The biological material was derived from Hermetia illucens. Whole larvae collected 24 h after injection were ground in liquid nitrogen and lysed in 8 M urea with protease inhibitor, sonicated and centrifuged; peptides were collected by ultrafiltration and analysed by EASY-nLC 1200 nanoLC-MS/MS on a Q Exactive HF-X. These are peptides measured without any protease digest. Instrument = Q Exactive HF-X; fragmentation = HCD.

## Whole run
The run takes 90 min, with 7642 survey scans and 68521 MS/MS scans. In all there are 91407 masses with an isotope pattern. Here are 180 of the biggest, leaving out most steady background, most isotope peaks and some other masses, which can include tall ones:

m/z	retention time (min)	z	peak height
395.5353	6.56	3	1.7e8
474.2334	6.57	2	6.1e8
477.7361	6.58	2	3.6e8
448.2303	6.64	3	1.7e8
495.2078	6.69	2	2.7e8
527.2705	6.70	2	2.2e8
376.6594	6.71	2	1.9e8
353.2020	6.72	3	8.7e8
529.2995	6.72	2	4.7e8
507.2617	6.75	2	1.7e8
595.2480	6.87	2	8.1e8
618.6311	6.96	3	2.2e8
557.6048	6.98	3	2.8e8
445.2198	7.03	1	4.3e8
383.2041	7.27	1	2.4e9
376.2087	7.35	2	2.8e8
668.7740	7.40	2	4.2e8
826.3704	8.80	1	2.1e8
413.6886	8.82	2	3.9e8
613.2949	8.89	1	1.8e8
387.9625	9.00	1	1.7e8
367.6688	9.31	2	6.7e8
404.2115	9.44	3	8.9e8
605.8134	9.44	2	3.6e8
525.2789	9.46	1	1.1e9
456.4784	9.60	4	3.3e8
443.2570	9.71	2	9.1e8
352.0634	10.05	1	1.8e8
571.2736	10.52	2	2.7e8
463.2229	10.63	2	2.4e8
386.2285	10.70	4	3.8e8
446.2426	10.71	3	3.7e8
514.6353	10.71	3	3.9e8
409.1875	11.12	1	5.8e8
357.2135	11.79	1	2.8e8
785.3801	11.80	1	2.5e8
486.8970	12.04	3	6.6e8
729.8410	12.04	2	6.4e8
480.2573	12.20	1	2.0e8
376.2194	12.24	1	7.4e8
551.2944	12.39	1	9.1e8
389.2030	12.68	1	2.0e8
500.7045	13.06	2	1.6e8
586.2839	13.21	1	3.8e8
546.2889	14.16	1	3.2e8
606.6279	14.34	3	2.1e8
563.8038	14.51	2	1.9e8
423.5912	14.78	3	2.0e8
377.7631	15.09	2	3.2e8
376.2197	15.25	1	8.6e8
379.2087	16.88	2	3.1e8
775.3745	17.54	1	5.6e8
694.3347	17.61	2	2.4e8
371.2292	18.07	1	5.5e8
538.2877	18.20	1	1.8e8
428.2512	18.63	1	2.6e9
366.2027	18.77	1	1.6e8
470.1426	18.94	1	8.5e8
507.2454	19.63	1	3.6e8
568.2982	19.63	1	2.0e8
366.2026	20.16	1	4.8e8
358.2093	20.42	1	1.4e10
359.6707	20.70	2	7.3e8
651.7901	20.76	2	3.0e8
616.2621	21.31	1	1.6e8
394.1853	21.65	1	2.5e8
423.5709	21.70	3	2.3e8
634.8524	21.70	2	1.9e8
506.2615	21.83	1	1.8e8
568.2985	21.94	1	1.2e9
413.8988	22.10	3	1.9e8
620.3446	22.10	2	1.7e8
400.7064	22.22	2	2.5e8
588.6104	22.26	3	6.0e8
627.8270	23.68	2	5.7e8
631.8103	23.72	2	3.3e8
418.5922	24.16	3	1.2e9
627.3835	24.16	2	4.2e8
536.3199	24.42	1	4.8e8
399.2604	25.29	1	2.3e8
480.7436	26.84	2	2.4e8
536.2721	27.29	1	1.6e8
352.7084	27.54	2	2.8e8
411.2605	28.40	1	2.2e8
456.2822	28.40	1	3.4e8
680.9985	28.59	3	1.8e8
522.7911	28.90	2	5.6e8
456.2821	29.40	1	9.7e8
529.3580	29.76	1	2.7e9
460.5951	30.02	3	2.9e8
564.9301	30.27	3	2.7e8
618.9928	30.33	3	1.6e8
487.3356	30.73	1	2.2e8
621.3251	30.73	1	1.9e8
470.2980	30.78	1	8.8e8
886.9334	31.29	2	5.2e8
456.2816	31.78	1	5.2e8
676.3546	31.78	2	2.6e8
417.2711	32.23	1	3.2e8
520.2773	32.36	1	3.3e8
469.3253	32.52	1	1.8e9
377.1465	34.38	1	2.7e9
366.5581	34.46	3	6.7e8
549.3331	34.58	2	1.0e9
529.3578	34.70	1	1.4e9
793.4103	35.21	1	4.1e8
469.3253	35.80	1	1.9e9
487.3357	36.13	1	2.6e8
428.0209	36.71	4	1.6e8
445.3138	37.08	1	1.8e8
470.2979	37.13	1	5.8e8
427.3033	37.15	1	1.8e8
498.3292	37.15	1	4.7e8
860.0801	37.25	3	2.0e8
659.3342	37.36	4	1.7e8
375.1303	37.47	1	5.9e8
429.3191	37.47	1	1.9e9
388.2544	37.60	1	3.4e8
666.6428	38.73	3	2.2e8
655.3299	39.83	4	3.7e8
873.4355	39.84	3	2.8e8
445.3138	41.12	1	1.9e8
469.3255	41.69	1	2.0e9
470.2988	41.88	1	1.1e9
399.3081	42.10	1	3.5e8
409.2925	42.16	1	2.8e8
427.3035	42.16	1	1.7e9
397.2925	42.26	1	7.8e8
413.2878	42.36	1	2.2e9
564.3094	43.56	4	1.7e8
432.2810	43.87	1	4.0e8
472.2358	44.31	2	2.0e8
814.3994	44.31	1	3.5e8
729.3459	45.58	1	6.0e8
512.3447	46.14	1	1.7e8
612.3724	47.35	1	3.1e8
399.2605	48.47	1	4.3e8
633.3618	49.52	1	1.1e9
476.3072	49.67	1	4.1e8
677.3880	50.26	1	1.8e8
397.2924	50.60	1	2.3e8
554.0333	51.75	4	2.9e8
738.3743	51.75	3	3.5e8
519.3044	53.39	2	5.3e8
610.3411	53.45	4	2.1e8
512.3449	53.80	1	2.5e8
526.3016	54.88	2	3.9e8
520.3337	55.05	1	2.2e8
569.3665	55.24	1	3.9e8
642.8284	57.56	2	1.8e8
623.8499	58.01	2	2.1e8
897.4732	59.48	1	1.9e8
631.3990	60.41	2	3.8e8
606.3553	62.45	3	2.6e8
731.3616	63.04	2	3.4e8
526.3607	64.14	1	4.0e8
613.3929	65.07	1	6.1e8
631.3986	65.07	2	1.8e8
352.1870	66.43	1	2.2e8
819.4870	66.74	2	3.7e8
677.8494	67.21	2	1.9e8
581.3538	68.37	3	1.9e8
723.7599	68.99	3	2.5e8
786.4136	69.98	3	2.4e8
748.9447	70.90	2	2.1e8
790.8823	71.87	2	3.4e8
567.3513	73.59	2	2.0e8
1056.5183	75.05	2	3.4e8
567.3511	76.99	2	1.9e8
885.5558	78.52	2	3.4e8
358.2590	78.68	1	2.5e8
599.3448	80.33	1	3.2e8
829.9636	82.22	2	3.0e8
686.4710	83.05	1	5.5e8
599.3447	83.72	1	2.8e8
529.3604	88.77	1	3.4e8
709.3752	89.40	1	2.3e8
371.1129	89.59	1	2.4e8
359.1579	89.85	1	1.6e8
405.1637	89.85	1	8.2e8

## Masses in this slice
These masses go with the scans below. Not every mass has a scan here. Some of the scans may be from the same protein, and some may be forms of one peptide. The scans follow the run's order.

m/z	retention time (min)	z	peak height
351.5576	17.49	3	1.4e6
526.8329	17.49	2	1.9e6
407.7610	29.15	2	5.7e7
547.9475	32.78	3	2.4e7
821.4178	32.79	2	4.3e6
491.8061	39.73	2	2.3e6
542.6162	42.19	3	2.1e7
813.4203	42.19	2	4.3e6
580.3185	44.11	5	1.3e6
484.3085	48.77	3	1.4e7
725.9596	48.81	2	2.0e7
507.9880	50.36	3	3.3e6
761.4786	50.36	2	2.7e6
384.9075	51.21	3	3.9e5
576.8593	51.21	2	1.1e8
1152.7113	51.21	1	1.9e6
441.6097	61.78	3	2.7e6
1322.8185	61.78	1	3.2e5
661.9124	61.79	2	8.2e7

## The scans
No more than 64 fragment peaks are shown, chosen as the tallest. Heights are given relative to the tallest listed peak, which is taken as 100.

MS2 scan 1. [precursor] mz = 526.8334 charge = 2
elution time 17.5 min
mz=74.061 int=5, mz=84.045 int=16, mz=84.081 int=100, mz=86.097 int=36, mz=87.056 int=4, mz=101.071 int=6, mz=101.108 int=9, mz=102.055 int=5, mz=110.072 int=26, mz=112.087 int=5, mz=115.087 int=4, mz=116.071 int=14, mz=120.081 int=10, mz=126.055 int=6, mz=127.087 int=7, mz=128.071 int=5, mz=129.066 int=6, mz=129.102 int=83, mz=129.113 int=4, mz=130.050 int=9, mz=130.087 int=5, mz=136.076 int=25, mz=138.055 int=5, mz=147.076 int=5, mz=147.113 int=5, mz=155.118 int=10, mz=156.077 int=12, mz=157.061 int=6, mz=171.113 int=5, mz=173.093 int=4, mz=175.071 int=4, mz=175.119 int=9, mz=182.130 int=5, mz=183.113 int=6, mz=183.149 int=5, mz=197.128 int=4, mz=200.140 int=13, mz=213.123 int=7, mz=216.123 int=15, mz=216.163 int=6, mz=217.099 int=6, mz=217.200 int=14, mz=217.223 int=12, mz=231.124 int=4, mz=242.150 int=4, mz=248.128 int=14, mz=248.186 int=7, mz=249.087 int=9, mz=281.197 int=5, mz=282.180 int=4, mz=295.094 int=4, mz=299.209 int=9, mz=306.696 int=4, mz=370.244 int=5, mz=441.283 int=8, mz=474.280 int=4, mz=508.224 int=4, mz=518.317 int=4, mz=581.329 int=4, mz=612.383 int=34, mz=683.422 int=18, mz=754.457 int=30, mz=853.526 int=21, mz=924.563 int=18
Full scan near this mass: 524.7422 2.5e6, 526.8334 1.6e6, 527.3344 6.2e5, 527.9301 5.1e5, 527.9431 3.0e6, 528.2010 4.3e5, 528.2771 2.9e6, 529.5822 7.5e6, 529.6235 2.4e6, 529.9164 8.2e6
Sequence: KAVAAPVVAAR
Reliability: 99%
Source protein: Larval cuticle protein A2B (HERILL_LOCUS6310, A0A7R8YT67)
Fragment assignments:
175.119: y1
612.383: y6
306.696: y6++
683.422: y7
754.457: y8
853.526: y9
924.563: y10
200.140: b2
299.209: b3
370.244: b4
441.283: b5
182.130: b2-H2O
183.113: b2-NH3
281.197: b3-H2O
282.180: b3-NH3
101.108: a1
518.317: prec-NH3++
242.150: internal AVA
84.081: Imm-K-NH3
112.087: Imm-R-NH3
129.113: Imm-R

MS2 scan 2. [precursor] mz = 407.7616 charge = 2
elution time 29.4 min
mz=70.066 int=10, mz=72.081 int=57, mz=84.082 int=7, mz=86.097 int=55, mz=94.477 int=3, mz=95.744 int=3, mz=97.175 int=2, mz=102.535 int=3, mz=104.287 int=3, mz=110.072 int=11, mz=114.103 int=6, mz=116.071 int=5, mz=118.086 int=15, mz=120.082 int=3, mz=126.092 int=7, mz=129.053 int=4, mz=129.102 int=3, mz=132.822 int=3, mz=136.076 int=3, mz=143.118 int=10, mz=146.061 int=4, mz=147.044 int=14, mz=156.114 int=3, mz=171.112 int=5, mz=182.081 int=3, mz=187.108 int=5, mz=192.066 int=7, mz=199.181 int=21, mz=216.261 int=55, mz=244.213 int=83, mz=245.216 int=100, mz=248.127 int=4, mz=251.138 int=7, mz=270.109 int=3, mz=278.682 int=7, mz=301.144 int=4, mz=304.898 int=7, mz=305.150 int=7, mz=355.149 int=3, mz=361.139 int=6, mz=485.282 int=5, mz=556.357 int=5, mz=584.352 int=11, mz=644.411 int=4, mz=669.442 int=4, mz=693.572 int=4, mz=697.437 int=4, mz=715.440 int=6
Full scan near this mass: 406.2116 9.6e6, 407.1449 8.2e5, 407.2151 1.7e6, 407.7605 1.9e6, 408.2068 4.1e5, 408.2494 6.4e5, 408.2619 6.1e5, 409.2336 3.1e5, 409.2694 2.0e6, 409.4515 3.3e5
Sequence: VAARSVLV
Reliability: 80%
Source protein: Larval cuticle protein A2B (HERILL_LOCUS6310, A0A7R8YT67), if the peptide is right
Fragment assignments:
118.086: y1
644.411: y6
715.440: y7
171.112: b2
485.282: b5
584.352: b6
697.437: b7
143.118: a2
556.357: a6
669.442: a7
72.081: Imm-V
86.097: Imm-L/I

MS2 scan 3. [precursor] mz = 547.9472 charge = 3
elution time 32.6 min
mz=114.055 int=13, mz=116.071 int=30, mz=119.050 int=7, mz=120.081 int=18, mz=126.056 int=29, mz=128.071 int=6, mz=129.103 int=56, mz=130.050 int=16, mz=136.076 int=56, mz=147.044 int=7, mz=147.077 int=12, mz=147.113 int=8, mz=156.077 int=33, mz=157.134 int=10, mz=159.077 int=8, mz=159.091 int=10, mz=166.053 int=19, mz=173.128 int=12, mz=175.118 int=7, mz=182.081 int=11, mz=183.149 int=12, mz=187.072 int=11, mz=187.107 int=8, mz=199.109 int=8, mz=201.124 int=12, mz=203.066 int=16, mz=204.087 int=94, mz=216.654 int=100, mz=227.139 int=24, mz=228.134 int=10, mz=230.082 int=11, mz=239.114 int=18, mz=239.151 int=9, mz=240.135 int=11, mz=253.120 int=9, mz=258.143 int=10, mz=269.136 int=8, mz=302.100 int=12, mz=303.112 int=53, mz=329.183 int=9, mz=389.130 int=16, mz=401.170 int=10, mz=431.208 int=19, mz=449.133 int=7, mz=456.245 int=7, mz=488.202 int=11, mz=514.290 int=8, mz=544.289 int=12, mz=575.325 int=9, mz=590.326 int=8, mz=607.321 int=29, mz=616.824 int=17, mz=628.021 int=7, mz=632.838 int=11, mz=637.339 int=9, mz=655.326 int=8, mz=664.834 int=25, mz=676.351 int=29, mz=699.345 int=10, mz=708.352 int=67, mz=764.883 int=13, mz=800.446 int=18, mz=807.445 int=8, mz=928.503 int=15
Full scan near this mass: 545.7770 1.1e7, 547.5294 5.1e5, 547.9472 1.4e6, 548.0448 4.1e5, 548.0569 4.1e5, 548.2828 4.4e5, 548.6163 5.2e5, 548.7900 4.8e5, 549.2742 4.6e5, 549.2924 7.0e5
Sequence: (ac)-ALSDADVQKQIKHM(ox)
Reliability: 99%
Source protein: V-type proton ATPase subunit E (HERILL_LOCUS14423, A0A7R8V4L1)
Fragment assignments:
166.053: y1
303.112: y2
431.208: y3
544.289: y4
800.446: y6
928.503: y7
514.290: y8++
607.321: y10++
664.834: y11++
708.352: y12++
764.883: y13++
114.055: b1
227.139: b2
239.114: y2-CH4SO
655.326: y5-NH3
456.245: y7-NH3++
575.325: y10-CH4SO++
632.838: y11-CH4SO++
676.351: y12-CH4SO++
699.345: y12-H2O++
302.100: internal DAD
389.130: internal SDAD

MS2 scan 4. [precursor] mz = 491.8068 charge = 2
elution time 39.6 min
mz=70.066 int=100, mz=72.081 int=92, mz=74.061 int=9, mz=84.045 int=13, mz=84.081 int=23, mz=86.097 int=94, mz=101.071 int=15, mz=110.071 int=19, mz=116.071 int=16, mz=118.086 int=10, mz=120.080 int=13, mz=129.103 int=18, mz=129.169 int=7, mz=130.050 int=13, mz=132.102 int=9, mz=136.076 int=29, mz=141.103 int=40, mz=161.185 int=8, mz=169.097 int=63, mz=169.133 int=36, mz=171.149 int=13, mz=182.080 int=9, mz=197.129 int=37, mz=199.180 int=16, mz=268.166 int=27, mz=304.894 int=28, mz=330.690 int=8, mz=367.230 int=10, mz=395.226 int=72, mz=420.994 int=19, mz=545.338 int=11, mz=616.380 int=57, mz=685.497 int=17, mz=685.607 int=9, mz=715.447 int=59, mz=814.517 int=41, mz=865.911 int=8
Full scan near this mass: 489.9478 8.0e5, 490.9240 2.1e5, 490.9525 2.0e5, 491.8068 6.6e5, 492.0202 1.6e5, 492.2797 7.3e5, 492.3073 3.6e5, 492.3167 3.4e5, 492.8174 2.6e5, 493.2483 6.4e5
Sequence: APVVAARSVL
Reliability: 95%
Source protein: Larval cuticle protein A2B (HERILL_LOCUS6310, A0A7R8YT67)
Fragment assignments:
132.102: y1
545.338: y5
616.380: y6
715.447: y7
814.517: y8
169.097: b2
268.166: b3
367.230: b4
141.103: a2
169.133: internal PV-CO
197.129: internal PV
70.066: Imm-P
72.081: Imm-V
86.097: Imm-L/I

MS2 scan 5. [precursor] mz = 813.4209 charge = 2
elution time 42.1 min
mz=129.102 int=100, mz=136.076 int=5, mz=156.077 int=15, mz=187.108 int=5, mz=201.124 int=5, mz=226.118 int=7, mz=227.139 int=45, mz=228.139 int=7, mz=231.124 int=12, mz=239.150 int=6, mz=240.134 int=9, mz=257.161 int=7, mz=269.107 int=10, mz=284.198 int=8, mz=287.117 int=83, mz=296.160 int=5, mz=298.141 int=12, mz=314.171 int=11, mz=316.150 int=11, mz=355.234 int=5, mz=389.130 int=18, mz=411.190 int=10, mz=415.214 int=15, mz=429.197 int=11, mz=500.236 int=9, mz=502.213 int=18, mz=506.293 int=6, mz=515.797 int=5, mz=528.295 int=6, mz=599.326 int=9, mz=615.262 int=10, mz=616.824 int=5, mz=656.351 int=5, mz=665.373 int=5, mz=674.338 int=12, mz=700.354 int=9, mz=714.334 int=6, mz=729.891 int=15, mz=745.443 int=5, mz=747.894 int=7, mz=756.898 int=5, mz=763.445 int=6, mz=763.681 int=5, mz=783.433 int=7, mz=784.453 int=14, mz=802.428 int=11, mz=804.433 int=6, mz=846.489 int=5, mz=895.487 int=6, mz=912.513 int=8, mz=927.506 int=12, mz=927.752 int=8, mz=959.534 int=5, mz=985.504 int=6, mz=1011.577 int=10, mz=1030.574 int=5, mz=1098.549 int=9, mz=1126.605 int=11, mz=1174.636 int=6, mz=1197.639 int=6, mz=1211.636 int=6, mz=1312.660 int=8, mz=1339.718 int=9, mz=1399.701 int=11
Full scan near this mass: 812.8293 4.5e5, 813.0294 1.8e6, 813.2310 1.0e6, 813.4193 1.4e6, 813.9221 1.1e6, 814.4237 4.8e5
Relative to scan 3, this peptide measures about 15.99 Da lighter. Shared peaks include scan 3's b2. Shifted by that mass: that scan's y2 to 287.117, y3 to 415.214, y4 to 528.295, y6 to 784.453, y7 to 912.513.
Sequence: (ac)-ALSDADVQKQIKHM
Reliability: 99%
Source protein: V-type proton ATPase subunit E (HERILL_LOCUS14423, A0A7R8V4L1)
Fragment assignments:
287.117: y2
415.214: y3
528.295: y4
656.351: y5
784.453: y6
912.513: y7
1011.577: y8
506.293: y8++
1126.605: y9
1197.639: y10
599.326: y10++
1312.660: y11
1399.701: y12
700.354: y12++
756.898: y13++
227.139: b2
314.171: b3
429.197: b4
500.236: b5
615.262: b6
714.334: b7
1098.549: b10
1211.636: b11
1339.718: b12
269.107: y2-H2O
895.487: y7-NH3
747.894: y13-H2O++
296.160: b3-H2O
411.190: b4-H2O
729.891: b13-H2O++
201.124: internal LS
257.161: internal QK
298.141: internal LSD-H2O
316.150: internal LSD
389.130: internal SDAD

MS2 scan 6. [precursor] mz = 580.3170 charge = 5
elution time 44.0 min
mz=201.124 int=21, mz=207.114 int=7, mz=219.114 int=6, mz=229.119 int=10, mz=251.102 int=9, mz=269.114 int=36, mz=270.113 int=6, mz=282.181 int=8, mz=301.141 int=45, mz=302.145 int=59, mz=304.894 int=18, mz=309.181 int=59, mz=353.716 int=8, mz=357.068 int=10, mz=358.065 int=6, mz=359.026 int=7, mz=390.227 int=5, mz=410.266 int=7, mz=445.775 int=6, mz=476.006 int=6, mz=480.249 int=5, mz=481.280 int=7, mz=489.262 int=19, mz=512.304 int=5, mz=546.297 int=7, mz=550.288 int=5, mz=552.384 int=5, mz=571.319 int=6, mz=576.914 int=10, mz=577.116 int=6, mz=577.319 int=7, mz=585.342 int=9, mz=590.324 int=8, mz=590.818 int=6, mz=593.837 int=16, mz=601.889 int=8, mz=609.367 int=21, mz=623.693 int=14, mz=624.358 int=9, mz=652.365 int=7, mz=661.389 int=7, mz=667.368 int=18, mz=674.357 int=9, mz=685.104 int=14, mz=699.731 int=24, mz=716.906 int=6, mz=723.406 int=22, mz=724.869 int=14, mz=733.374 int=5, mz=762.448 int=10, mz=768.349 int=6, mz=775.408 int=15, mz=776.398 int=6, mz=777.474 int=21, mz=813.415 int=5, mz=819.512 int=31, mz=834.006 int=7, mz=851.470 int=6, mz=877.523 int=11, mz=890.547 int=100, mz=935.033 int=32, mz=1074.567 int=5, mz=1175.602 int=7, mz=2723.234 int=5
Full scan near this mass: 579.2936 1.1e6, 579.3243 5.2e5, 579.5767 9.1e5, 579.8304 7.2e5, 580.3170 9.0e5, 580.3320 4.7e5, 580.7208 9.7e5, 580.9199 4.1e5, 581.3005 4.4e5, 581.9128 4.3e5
Sequence: unassigned

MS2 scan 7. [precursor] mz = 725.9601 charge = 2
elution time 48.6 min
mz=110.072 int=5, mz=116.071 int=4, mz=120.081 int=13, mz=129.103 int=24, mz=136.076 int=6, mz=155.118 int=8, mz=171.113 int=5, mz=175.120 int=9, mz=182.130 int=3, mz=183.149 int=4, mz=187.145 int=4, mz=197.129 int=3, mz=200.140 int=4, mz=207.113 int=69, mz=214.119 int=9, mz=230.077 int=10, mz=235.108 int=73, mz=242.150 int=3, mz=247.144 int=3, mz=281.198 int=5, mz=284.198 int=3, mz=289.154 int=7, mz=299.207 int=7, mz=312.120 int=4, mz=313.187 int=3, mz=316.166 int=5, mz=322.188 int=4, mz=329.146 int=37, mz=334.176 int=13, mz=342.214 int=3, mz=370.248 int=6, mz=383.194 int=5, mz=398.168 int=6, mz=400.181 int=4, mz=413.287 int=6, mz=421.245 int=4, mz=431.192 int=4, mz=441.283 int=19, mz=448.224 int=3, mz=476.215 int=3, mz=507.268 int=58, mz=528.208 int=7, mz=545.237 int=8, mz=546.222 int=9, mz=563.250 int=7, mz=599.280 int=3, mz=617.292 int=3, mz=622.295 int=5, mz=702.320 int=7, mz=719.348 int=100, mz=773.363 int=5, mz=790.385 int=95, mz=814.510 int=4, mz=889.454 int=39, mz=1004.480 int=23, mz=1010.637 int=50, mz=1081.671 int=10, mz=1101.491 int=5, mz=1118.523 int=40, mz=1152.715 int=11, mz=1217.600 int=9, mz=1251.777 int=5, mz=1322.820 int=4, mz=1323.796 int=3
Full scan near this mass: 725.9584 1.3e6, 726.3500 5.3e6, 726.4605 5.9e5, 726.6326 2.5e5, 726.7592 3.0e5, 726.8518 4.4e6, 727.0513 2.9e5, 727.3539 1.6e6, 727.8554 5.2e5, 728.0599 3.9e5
Relative to scan 1, this peptide measures about 398.25 Da heavier. Recurring here: that scan's b2, b3, b4 and b5. Shifted by that mass: that scan's y6 to 1010.637 (y10 here), y7 to 1081.671 (y11 here), y8 to 1152.715 (y12 here), y9 to 1251.777 (y13 here), y10 to 1322.820 (y14 here).
Sequence: KAVAAPVVAARSVLV
Reliability: 90%
Source protein: Larval cuticle protein A2B (HERILL_LOCUS6310, A0A7R8YT67)
Fragment assignments:
814.510: y8
1010.637: y10
1081.671: y11
1152.715: y12
1251.777: y13
1322.820: y14
200.140: b2
299.207: b3
370.248: b4
441.283: b5
182.130: b2-H2O
281.198: b3-H2O
413.287: a5

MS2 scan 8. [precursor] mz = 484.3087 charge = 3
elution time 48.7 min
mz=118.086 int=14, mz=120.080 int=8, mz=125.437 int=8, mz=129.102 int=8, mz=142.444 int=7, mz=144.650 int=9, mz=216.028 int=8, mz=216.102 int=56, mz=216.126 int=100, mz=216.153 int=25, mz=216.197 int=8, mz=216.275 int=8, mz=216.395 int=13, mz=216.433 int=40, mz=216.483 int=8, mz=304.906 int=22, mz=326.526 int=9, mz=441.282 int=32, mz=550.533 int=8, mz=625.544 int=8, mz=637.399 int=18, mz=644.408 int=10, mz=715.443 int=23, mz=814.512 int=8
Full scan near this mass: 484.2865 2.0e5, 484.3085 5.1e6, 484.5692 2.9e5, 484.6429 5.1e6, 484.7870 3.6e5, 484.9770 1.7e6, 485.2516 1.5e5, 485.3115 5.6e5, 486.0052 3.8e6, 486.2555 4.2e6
Sequence: KAVAAPVVAARSVLV
Reliability: 90%
Source protein: Larval cuticle protein A2B (HERILL_LOCUS6310, A0A7R8YT67)
Fragment assignments:
118.086: y1
644.408: y6
715.443: y7
814.512: y8
441.282: b5
637.399: b7

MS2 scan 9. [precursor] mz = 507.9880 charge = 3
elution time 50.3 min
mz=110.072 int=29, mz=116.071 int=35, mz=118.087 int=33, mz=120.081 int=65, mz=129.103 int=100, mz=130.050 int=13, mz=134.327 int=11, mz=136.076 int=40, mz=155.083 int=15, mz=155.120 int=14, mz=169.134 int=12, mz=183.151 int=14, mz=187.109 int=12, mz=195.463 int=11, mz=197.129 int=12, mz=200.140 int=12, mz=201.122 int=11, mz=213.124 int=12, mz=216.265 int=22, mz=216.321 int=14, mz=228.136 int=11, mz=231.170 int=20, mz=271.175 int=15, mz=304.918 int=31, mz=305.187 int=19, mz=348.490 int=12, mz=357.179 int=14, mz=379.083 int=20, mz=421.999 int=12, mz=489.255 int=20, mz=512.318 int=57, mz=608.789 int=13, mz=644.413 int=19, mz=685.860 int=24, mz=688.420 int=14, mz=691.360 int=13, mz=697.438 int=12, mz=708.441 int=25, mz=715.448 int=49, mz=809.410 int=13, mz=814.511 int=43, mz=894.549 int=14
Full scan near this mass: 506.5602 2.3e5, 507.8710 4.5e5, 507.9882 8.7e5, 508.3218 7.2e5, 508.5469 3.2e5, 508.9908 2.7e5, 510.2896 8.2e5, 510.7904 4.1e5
Relative to scan 7, the neutral mass is about 71.04 Da heavier. Recurring here: scan 7's y8. Shifted by that mass: that scan's b2 to 271.175 (b3 here), b5 to 512.318 (b6 here).
Sequence: AKAVAAPVVAARSVLV
Reliability: 99%
Source protein: Larval cuticle protein A2B (HERILL_LOCUS6310, A0A7R8YT67)
Fragment assignments:
118.087: y1
231.170: y2
644.413: y6
715.448: y7
814.511: y8
200.140: b2
271.175: b3
512.318: b6
305.187: b7++
708.441: b8
697.438: y7-H2O

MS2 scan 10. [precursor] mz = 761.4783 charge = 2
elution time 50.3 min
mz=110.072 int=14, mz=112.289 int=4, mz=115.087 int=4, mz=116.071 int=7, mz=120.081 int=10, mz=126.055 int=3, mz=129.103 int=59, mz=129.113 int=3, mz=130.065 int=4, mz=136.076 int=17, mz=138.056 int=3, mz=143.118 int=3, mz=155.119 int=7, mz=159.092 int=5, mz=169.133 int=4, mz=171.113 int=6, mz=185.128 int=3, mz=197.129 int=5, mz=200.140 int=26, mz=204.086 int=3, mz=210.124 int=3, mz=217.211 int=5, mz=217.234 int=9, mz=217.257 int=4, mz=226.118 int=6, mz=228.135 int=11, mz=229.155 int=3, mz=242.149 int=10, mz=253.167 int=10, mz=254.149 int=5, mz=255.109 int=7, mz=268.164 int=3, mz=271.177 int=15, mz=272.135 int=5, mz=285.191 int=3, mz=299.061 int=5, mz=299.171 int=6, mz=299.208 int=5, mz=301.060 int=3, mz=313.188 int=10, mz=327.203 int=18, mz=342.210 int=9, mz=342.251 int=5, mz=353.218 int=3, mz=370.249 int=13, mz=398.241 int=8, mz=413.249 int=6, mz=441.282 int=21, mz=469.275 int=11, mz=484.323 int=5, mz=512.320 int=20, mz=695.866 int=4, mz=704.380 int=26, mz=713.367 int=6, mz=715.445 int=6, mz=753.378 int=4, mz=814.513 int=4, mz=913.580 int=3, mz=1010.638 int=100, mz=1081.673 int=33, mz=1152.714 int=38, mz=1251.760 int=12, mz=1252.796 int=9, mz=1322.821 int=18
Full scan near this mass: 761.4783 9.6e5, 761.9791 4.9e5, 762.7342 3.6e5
Same neutral mass as scan 9, at another charge and at about the same time. Shared peaks include that scan's b2, b3, b6, y7 and y8.
Sequence: AKAVAAPVVAARSVLV
Reliability: 99%
Source protein: Larval cuticle protein A2B (HERILL_LOCUS6310, A0A7R8YT67)
Fragment assignments:
715.445: y7
814.513: y8
913.580: y9
1010.638: y10
1081.673: y11
1152.714: y12
1251.760: y13
1322.821: y14
200.140: b2
271.177: b3
370.249: b4
441.282: b5
512.320: b6
253.167: b3-H2O
254.149: b3-NH3
353.218: b4-NH3
342.251: a4
484.323: a6
143.118: internal AV-CO
169.133: internal PV-CO
171.113: internal AV
197.129: internal PV
242.149: internal AVA
268.164: internal APV
299.208: internal KAV
313.188: internal AVAA
129.113: Imm-R

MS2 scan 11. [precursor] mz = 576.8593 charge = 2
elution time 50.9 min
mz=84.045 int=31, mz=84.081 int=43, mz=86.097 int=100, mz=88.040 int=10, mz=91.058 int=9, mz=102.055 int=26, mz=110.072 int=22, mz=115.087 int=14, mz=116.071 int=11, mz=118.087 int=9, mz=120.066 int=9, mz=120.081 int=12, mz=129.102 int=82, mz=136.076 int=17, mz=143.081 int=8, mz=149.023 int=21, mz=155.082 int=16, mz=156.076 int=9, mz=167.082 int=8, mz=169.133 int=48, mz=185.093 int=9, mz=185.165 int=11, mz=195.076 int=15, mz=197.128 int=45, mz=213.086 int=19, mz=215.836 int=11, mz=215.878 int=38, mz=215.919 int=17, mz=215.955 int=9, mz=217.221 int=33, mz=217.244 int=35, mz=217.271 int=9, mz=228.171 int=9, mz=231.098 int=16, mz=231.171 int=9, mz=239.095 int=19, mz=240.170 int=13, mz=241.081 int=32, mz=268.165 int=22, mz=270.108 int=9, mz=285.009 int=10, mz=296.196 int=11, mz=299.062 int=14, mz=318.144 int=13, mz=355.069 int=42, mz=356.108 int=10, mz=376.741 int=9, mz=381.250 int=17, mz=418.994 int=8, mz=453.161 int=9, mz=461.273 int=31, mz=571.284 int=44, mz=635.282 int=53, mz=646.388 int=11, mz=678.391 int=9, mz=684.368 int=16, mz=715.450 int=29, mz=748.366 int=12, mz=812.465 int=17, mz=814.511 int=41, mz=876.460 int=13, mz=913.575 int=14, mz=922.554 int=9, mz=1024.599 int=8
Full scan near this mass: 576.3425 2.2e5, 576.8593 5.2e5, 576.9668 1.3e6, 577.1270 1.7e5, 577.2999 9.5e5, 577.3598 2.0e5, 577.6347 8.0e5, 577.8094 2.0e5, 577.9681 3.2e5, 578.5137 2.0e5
Against scan 8, this peptide measures about 298.20 Da lighter. Recurring here: scan 8's y1, y7 and y8. Moved by the same mass: scan 8's b5 to 143.081 (b2 here).
Sequence: AAPVVAARSVLV
Reliability: 98%
Source protein: Larval cuticle protein A2B (HERILL_LOCUS6310, A0A7R8YT67)
Fragment assignments:
118.087: y1
231.171: y2
715.450: y7
814.511: y8
913.575: y9
143.081: b2
922.554: b10
115.087: a2
86.097: Imm-L/I

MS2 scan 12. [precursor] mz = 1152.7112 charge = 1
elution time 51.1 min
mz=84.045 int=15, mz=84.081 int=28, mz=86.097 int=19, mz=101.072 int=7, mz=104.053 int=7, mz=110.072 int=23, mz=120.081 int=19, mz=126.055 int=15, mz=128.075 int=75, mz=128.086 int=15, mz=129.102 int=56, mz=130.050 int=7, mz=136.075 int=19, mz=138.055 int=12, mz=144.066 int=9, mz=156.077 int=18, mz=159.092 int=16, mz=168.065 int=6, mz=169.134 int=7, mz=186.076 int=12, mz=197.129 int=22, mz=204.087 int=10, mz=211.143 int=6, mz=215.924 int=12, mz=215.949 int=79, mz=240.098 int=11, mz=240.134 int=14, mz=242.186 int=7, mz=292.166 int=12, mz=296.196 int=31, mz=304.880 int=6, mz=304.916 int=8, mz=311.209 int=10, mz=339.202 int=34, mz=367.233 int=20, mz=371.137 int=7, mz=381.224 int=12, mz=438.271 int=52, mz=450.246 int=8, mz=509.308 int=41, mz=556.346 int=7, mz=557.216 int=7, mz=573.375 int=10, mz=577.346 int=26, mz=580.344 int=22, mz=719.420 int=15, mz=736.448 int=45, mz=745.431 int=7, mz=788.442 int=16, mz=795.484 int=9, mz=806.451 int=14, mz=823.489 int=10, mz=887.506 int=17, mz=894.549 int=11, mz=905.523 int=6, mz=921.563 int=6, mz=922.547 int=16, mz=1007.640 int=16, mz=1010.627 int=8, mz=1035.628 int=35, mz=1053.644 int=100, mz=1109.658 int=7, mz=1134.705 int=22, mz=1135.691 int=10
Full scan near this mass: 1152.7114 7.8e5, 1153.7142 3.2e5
Sequence: AAPVVAARSVLV
Reliability: 99%
Source protein: Larval cuticle protein A2B (HERILL_LOCUS6310, A0A7R8YT67)
Fragment assignments:
573.375: y5
1010.627: y10
240.134: b3
339.202: b4
438.271: b5
509.308: b6
580.344: b7
736.448: b8
823.489: b9
922.547: b10
1035.628: b11
719.420: b8-NH3
806.451: b9-NH3
905.523: b10-NH3
311.209: a4
795.484: a9
894.549: a10
1007.640: a11
1134.705: prec-H2O
1135.691: prec-NH3
296.196: internal PVV
367.233: internal APVV
86.097: Imm-L/I

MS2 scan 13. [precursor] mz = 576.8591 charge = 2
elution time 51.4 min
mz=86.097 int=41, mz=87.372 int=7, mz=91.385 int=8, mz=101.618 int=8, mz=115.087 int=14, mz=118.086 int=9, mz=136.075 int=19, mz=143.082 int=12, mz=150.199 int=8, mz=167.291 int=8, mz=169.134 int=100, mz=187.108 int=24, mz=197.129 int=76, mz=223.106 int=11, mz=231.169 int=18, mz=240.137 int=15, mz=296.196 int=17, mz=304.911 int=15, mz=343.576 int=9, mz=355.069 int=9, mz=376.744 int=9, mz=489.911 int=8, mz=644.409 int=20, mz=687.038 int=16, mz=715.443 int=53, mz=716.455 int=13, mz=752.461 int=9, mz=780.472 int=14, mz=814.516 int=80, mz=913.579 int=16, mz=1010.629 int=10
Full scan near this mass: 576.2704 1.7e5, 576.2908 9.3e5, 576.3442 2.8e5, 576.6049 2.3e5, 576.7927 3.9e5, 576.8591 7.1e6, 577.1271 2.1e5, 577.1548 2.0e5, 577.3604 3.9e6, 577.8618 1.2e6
The same precursor as scan 11. The peaks in common include scan 11's b2, y1, y2, y7, y8 and y9.
Sequence: AAPVVAARSVLV
Reliability: 99%
Source protein: Larval cuticle protein A2B (HERILL_LOCUS6310, A0A7R8YT67)
Fragment assignments:
118.086: y1
231.169: y2
644.409: y6
715.443: y7
814.516: y8
913.579: y9
1010.629: y10
143.082: b2
240.137: b3
115.087: a2
169.134: internal PV-CO
187.108: internal SV
197.129: internal PV
296.196: internal PVV
86.097: Imm-L/I

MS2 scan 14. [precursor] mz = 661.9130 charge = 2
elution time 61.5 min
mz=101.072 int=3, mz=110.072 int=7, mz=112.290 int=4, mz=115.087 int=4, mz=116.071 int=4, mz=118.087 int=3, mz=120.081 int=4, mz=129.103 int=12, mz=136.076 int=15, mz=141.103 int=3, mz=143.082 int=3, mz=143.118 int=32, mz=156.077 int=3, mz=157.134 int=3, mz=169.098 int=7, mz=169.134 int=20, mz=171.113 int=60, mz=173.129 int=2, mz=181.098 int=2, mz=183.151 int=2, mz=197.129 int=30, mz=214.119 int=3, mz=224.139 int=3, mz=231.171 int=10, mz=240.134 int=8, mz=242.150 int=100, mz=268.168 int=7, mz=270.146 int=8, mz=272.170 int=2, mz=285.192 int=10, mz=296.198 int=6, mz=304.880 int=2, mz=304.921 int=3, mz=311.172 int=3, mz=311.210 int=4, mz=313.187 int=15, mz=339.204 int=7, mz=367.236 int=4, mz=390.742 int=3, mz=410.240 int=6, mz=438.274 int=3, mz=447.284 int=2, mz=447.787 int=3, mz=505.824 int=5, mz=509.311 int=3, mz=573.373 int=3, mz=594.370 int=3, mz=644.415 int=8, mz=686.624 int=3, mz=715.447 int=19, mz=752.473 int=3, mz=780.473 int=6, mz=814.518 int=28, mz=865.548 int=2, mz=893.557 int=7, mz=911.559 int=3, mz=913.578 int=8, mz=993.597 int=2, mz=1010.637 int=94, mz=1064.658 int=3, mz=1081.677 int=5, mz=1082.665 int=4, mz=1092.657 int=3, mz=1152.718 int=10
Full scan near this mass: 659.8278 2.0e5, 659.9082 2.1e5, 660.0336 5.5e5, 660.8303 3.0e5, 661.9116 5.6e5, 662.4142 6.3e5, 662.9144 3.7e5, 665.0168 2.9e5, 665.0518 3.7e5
Relative to scan 8, the neutral mass is about 128.09 Da lighter. The peaks in common include that scan's y1, y6, y7 and y8. Moved by the same mass: that scan's b5 to 313.187 (b4 here), b7 to 509.311 (b6 here).
Sequence: AVAAPVVAARSVLV
Reliability: 99%
Source protein: Larval cuticle protein A2B (HERILL_LOCUS6310, A0A7R8YT67)
Fragment assignments:
118.087: y1
231.171: y2
573.373: y5
644.415: y6
715.447: y7
814.518: y8
913.578: y9
1010.637: y10
505.824: y10++
1081.677: y11
1152.718: y12
171.113: b2
242.150: b3
313.187: b4
410.240: b5
509.311: b6
993.597: b11
1092.657: b12
1064.658: y11-NH3
224.139: b3-H2O
594.370: b13-H2O++
143.118: a2
285.192: a4
115.087: internal AA-CO
141.103: internal AP-CO
143.082: internal AA
169.098: internal AP
169.134: internal PV-CO
197.129: internal PV
240.134: internal AAP
268.168: internal APV
296.198: internal PVV
339.204: internal VAAP
367.236: internal APVV
438.274: internal PVVAA

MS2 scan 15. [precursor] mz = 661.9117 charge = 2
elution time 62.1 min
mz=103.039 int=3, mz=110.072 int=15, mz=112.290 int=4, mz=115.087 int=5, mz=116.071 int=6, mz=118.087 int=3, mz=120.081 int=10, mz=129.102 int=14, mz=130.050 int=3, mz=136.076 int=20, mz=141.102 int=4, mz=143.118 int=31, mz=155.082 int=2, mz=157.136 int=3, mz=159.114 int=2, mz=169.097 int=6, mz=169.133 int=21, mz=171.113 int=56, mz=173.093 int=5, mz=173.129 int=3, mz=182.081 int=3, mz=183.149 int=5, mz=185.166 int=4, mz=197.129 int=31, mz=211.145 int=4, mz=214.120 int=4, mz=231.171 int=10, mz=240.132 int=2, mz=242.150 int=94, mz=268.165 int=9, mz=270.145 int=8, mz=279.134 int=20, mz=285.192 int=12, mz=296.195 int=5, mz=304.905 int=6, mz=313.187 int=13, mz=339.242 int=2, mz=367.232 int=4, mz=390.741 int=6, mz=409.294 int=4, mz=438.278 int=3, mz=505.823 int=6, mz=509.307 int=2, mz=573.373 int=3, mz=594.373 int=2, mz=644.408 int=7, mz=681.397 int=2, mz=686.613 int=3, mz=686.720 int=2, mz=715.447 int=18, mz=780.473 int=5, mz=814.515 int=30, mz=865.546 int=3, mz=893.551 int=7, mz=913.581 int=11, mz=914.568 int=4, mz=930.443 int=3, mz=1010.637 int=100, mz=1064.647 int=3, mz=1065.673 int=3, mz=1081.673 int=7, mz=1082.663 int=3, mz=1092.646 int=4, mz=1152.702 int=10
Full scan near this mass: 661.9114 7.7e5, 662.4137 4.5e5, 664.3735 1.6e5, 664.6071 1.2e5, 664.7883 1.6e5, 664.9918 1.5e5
The same precursor as scan 14. Shared peaks include scan 14's y6, y7, y8, y9, y10, y10++, y11 and y12.
Sequence: AVAAPVVAARSVLV
Reliability: 99%
Source protein: Larval cuticle protein A2B (HERILL_LOCUS6310, A0A7R8YT67)
Fragment assignments:
118.087: y1
231.171: y2
573.373: y5
644.408: y6
715.447: y7
814.515: y8
913.581: y9
1010.637: y10
505.823: y10++
1081.673: y11
1152.702: y12
171.113: b2
242.150: b3
313.187: b4
509.307: b6
1092.646: b12
1064.647: y11-NH3
594.373: b13-H2O++
143.118: a2
285.192: a4
141.102: internal AP-CO
169.097: internal AP
169.133: internal PV-CO
197.129: internal PV
240.132: internal AAP
268.165: internal APV
296.195: internal PVV
367.232: internal APVV

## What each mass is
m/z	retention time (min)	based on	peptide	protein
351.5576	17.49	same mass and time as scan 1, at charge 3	KAVAAPVVAAR	Larval cuticle protein A2B (A0A7R8YT67)
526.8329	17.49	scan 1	KAVAAPVVAAR	Larval cuticle protein A2B (A0A7R8YT67)
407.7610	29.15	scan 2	VAARSVLV (uncertain)	Larval cuticle protein A2B (A0A7R8YT67), if the peptide is right
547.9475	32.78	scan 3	(ac)-ALSDADVQKQIKHM(ox)	V-type proton ATPase subunit E (A0A7R8V4L1)
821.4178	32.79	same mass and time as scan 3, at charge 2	(ac)-ALSDADVQKQIKHM(ox)	V-type proton ATPase subunit E (A0A7R8V4L1)
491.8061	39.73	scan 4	APVVAARSVL	Larval cuticle protein A2B (A0A7R8YT67)
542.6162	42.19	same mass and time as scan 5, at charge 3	(ac)-ALSDADVQKQIKHM	V-type proton ATPase subunit E (A0A7R8V4L1)
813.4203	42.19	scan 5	(ac)-ALSDADVQKQIKHM	V-type proton ATPase subunit E (A0A7R8V4L1)
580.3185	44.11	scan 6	unassigned	-
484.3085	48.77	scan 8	KAVAAPVVAARSVLV	Larval cuticle protein A2B (A0A7R8YT67)
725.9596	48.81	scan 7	KAVAAPVVAARSVLV	Larval cuticle protein A2B (A0A7R8YT67)
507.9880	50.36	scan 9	AKAVAAPVVAARSVLV	Larval cuticle protein A2B (A0A7R8YT67)
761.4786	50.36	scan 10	AKAVAAPVVAARSVLV	Larval cuticle protein A2B (A0A7R8YT67)
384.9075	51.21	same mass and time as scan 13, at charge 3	AAPVVAARSVLV	Larval cuticle protein A2B (A0A7R8YT67)
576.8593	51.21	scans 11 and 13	AAPVVAARSVLV	Larval cuticle protein A2B (A0A7R8YT67)
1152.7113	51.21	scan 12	AAPVVAARSVLV	Larval cuticle protein A2B (A0A7R8YT67)
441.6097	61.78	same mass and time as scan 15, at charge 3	AVAAPVVAARSVLV	Larval cuticle protein A2B (A0A7R8YT67)
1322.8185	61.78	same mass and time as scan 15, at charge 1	AVAAPVVAARSVLV	Larval cuticle protein A2B (A0A7R8YT67)
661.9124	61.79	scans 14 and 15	AVAAPVVAARSVLV	Larval cuticle protein A2B (A0A7R8YT67)

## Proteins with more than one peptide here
- Scans 1, 4, 7, 8, 9, 10, 11, 12, 13, 14 and 15: 6 peptides of Larval cuticle protein A2B (HERILL_LOCUS6310, A0A7R8YT67). These scans cover residues 210-225 of its 225 residues. Scan 2 may belong here too.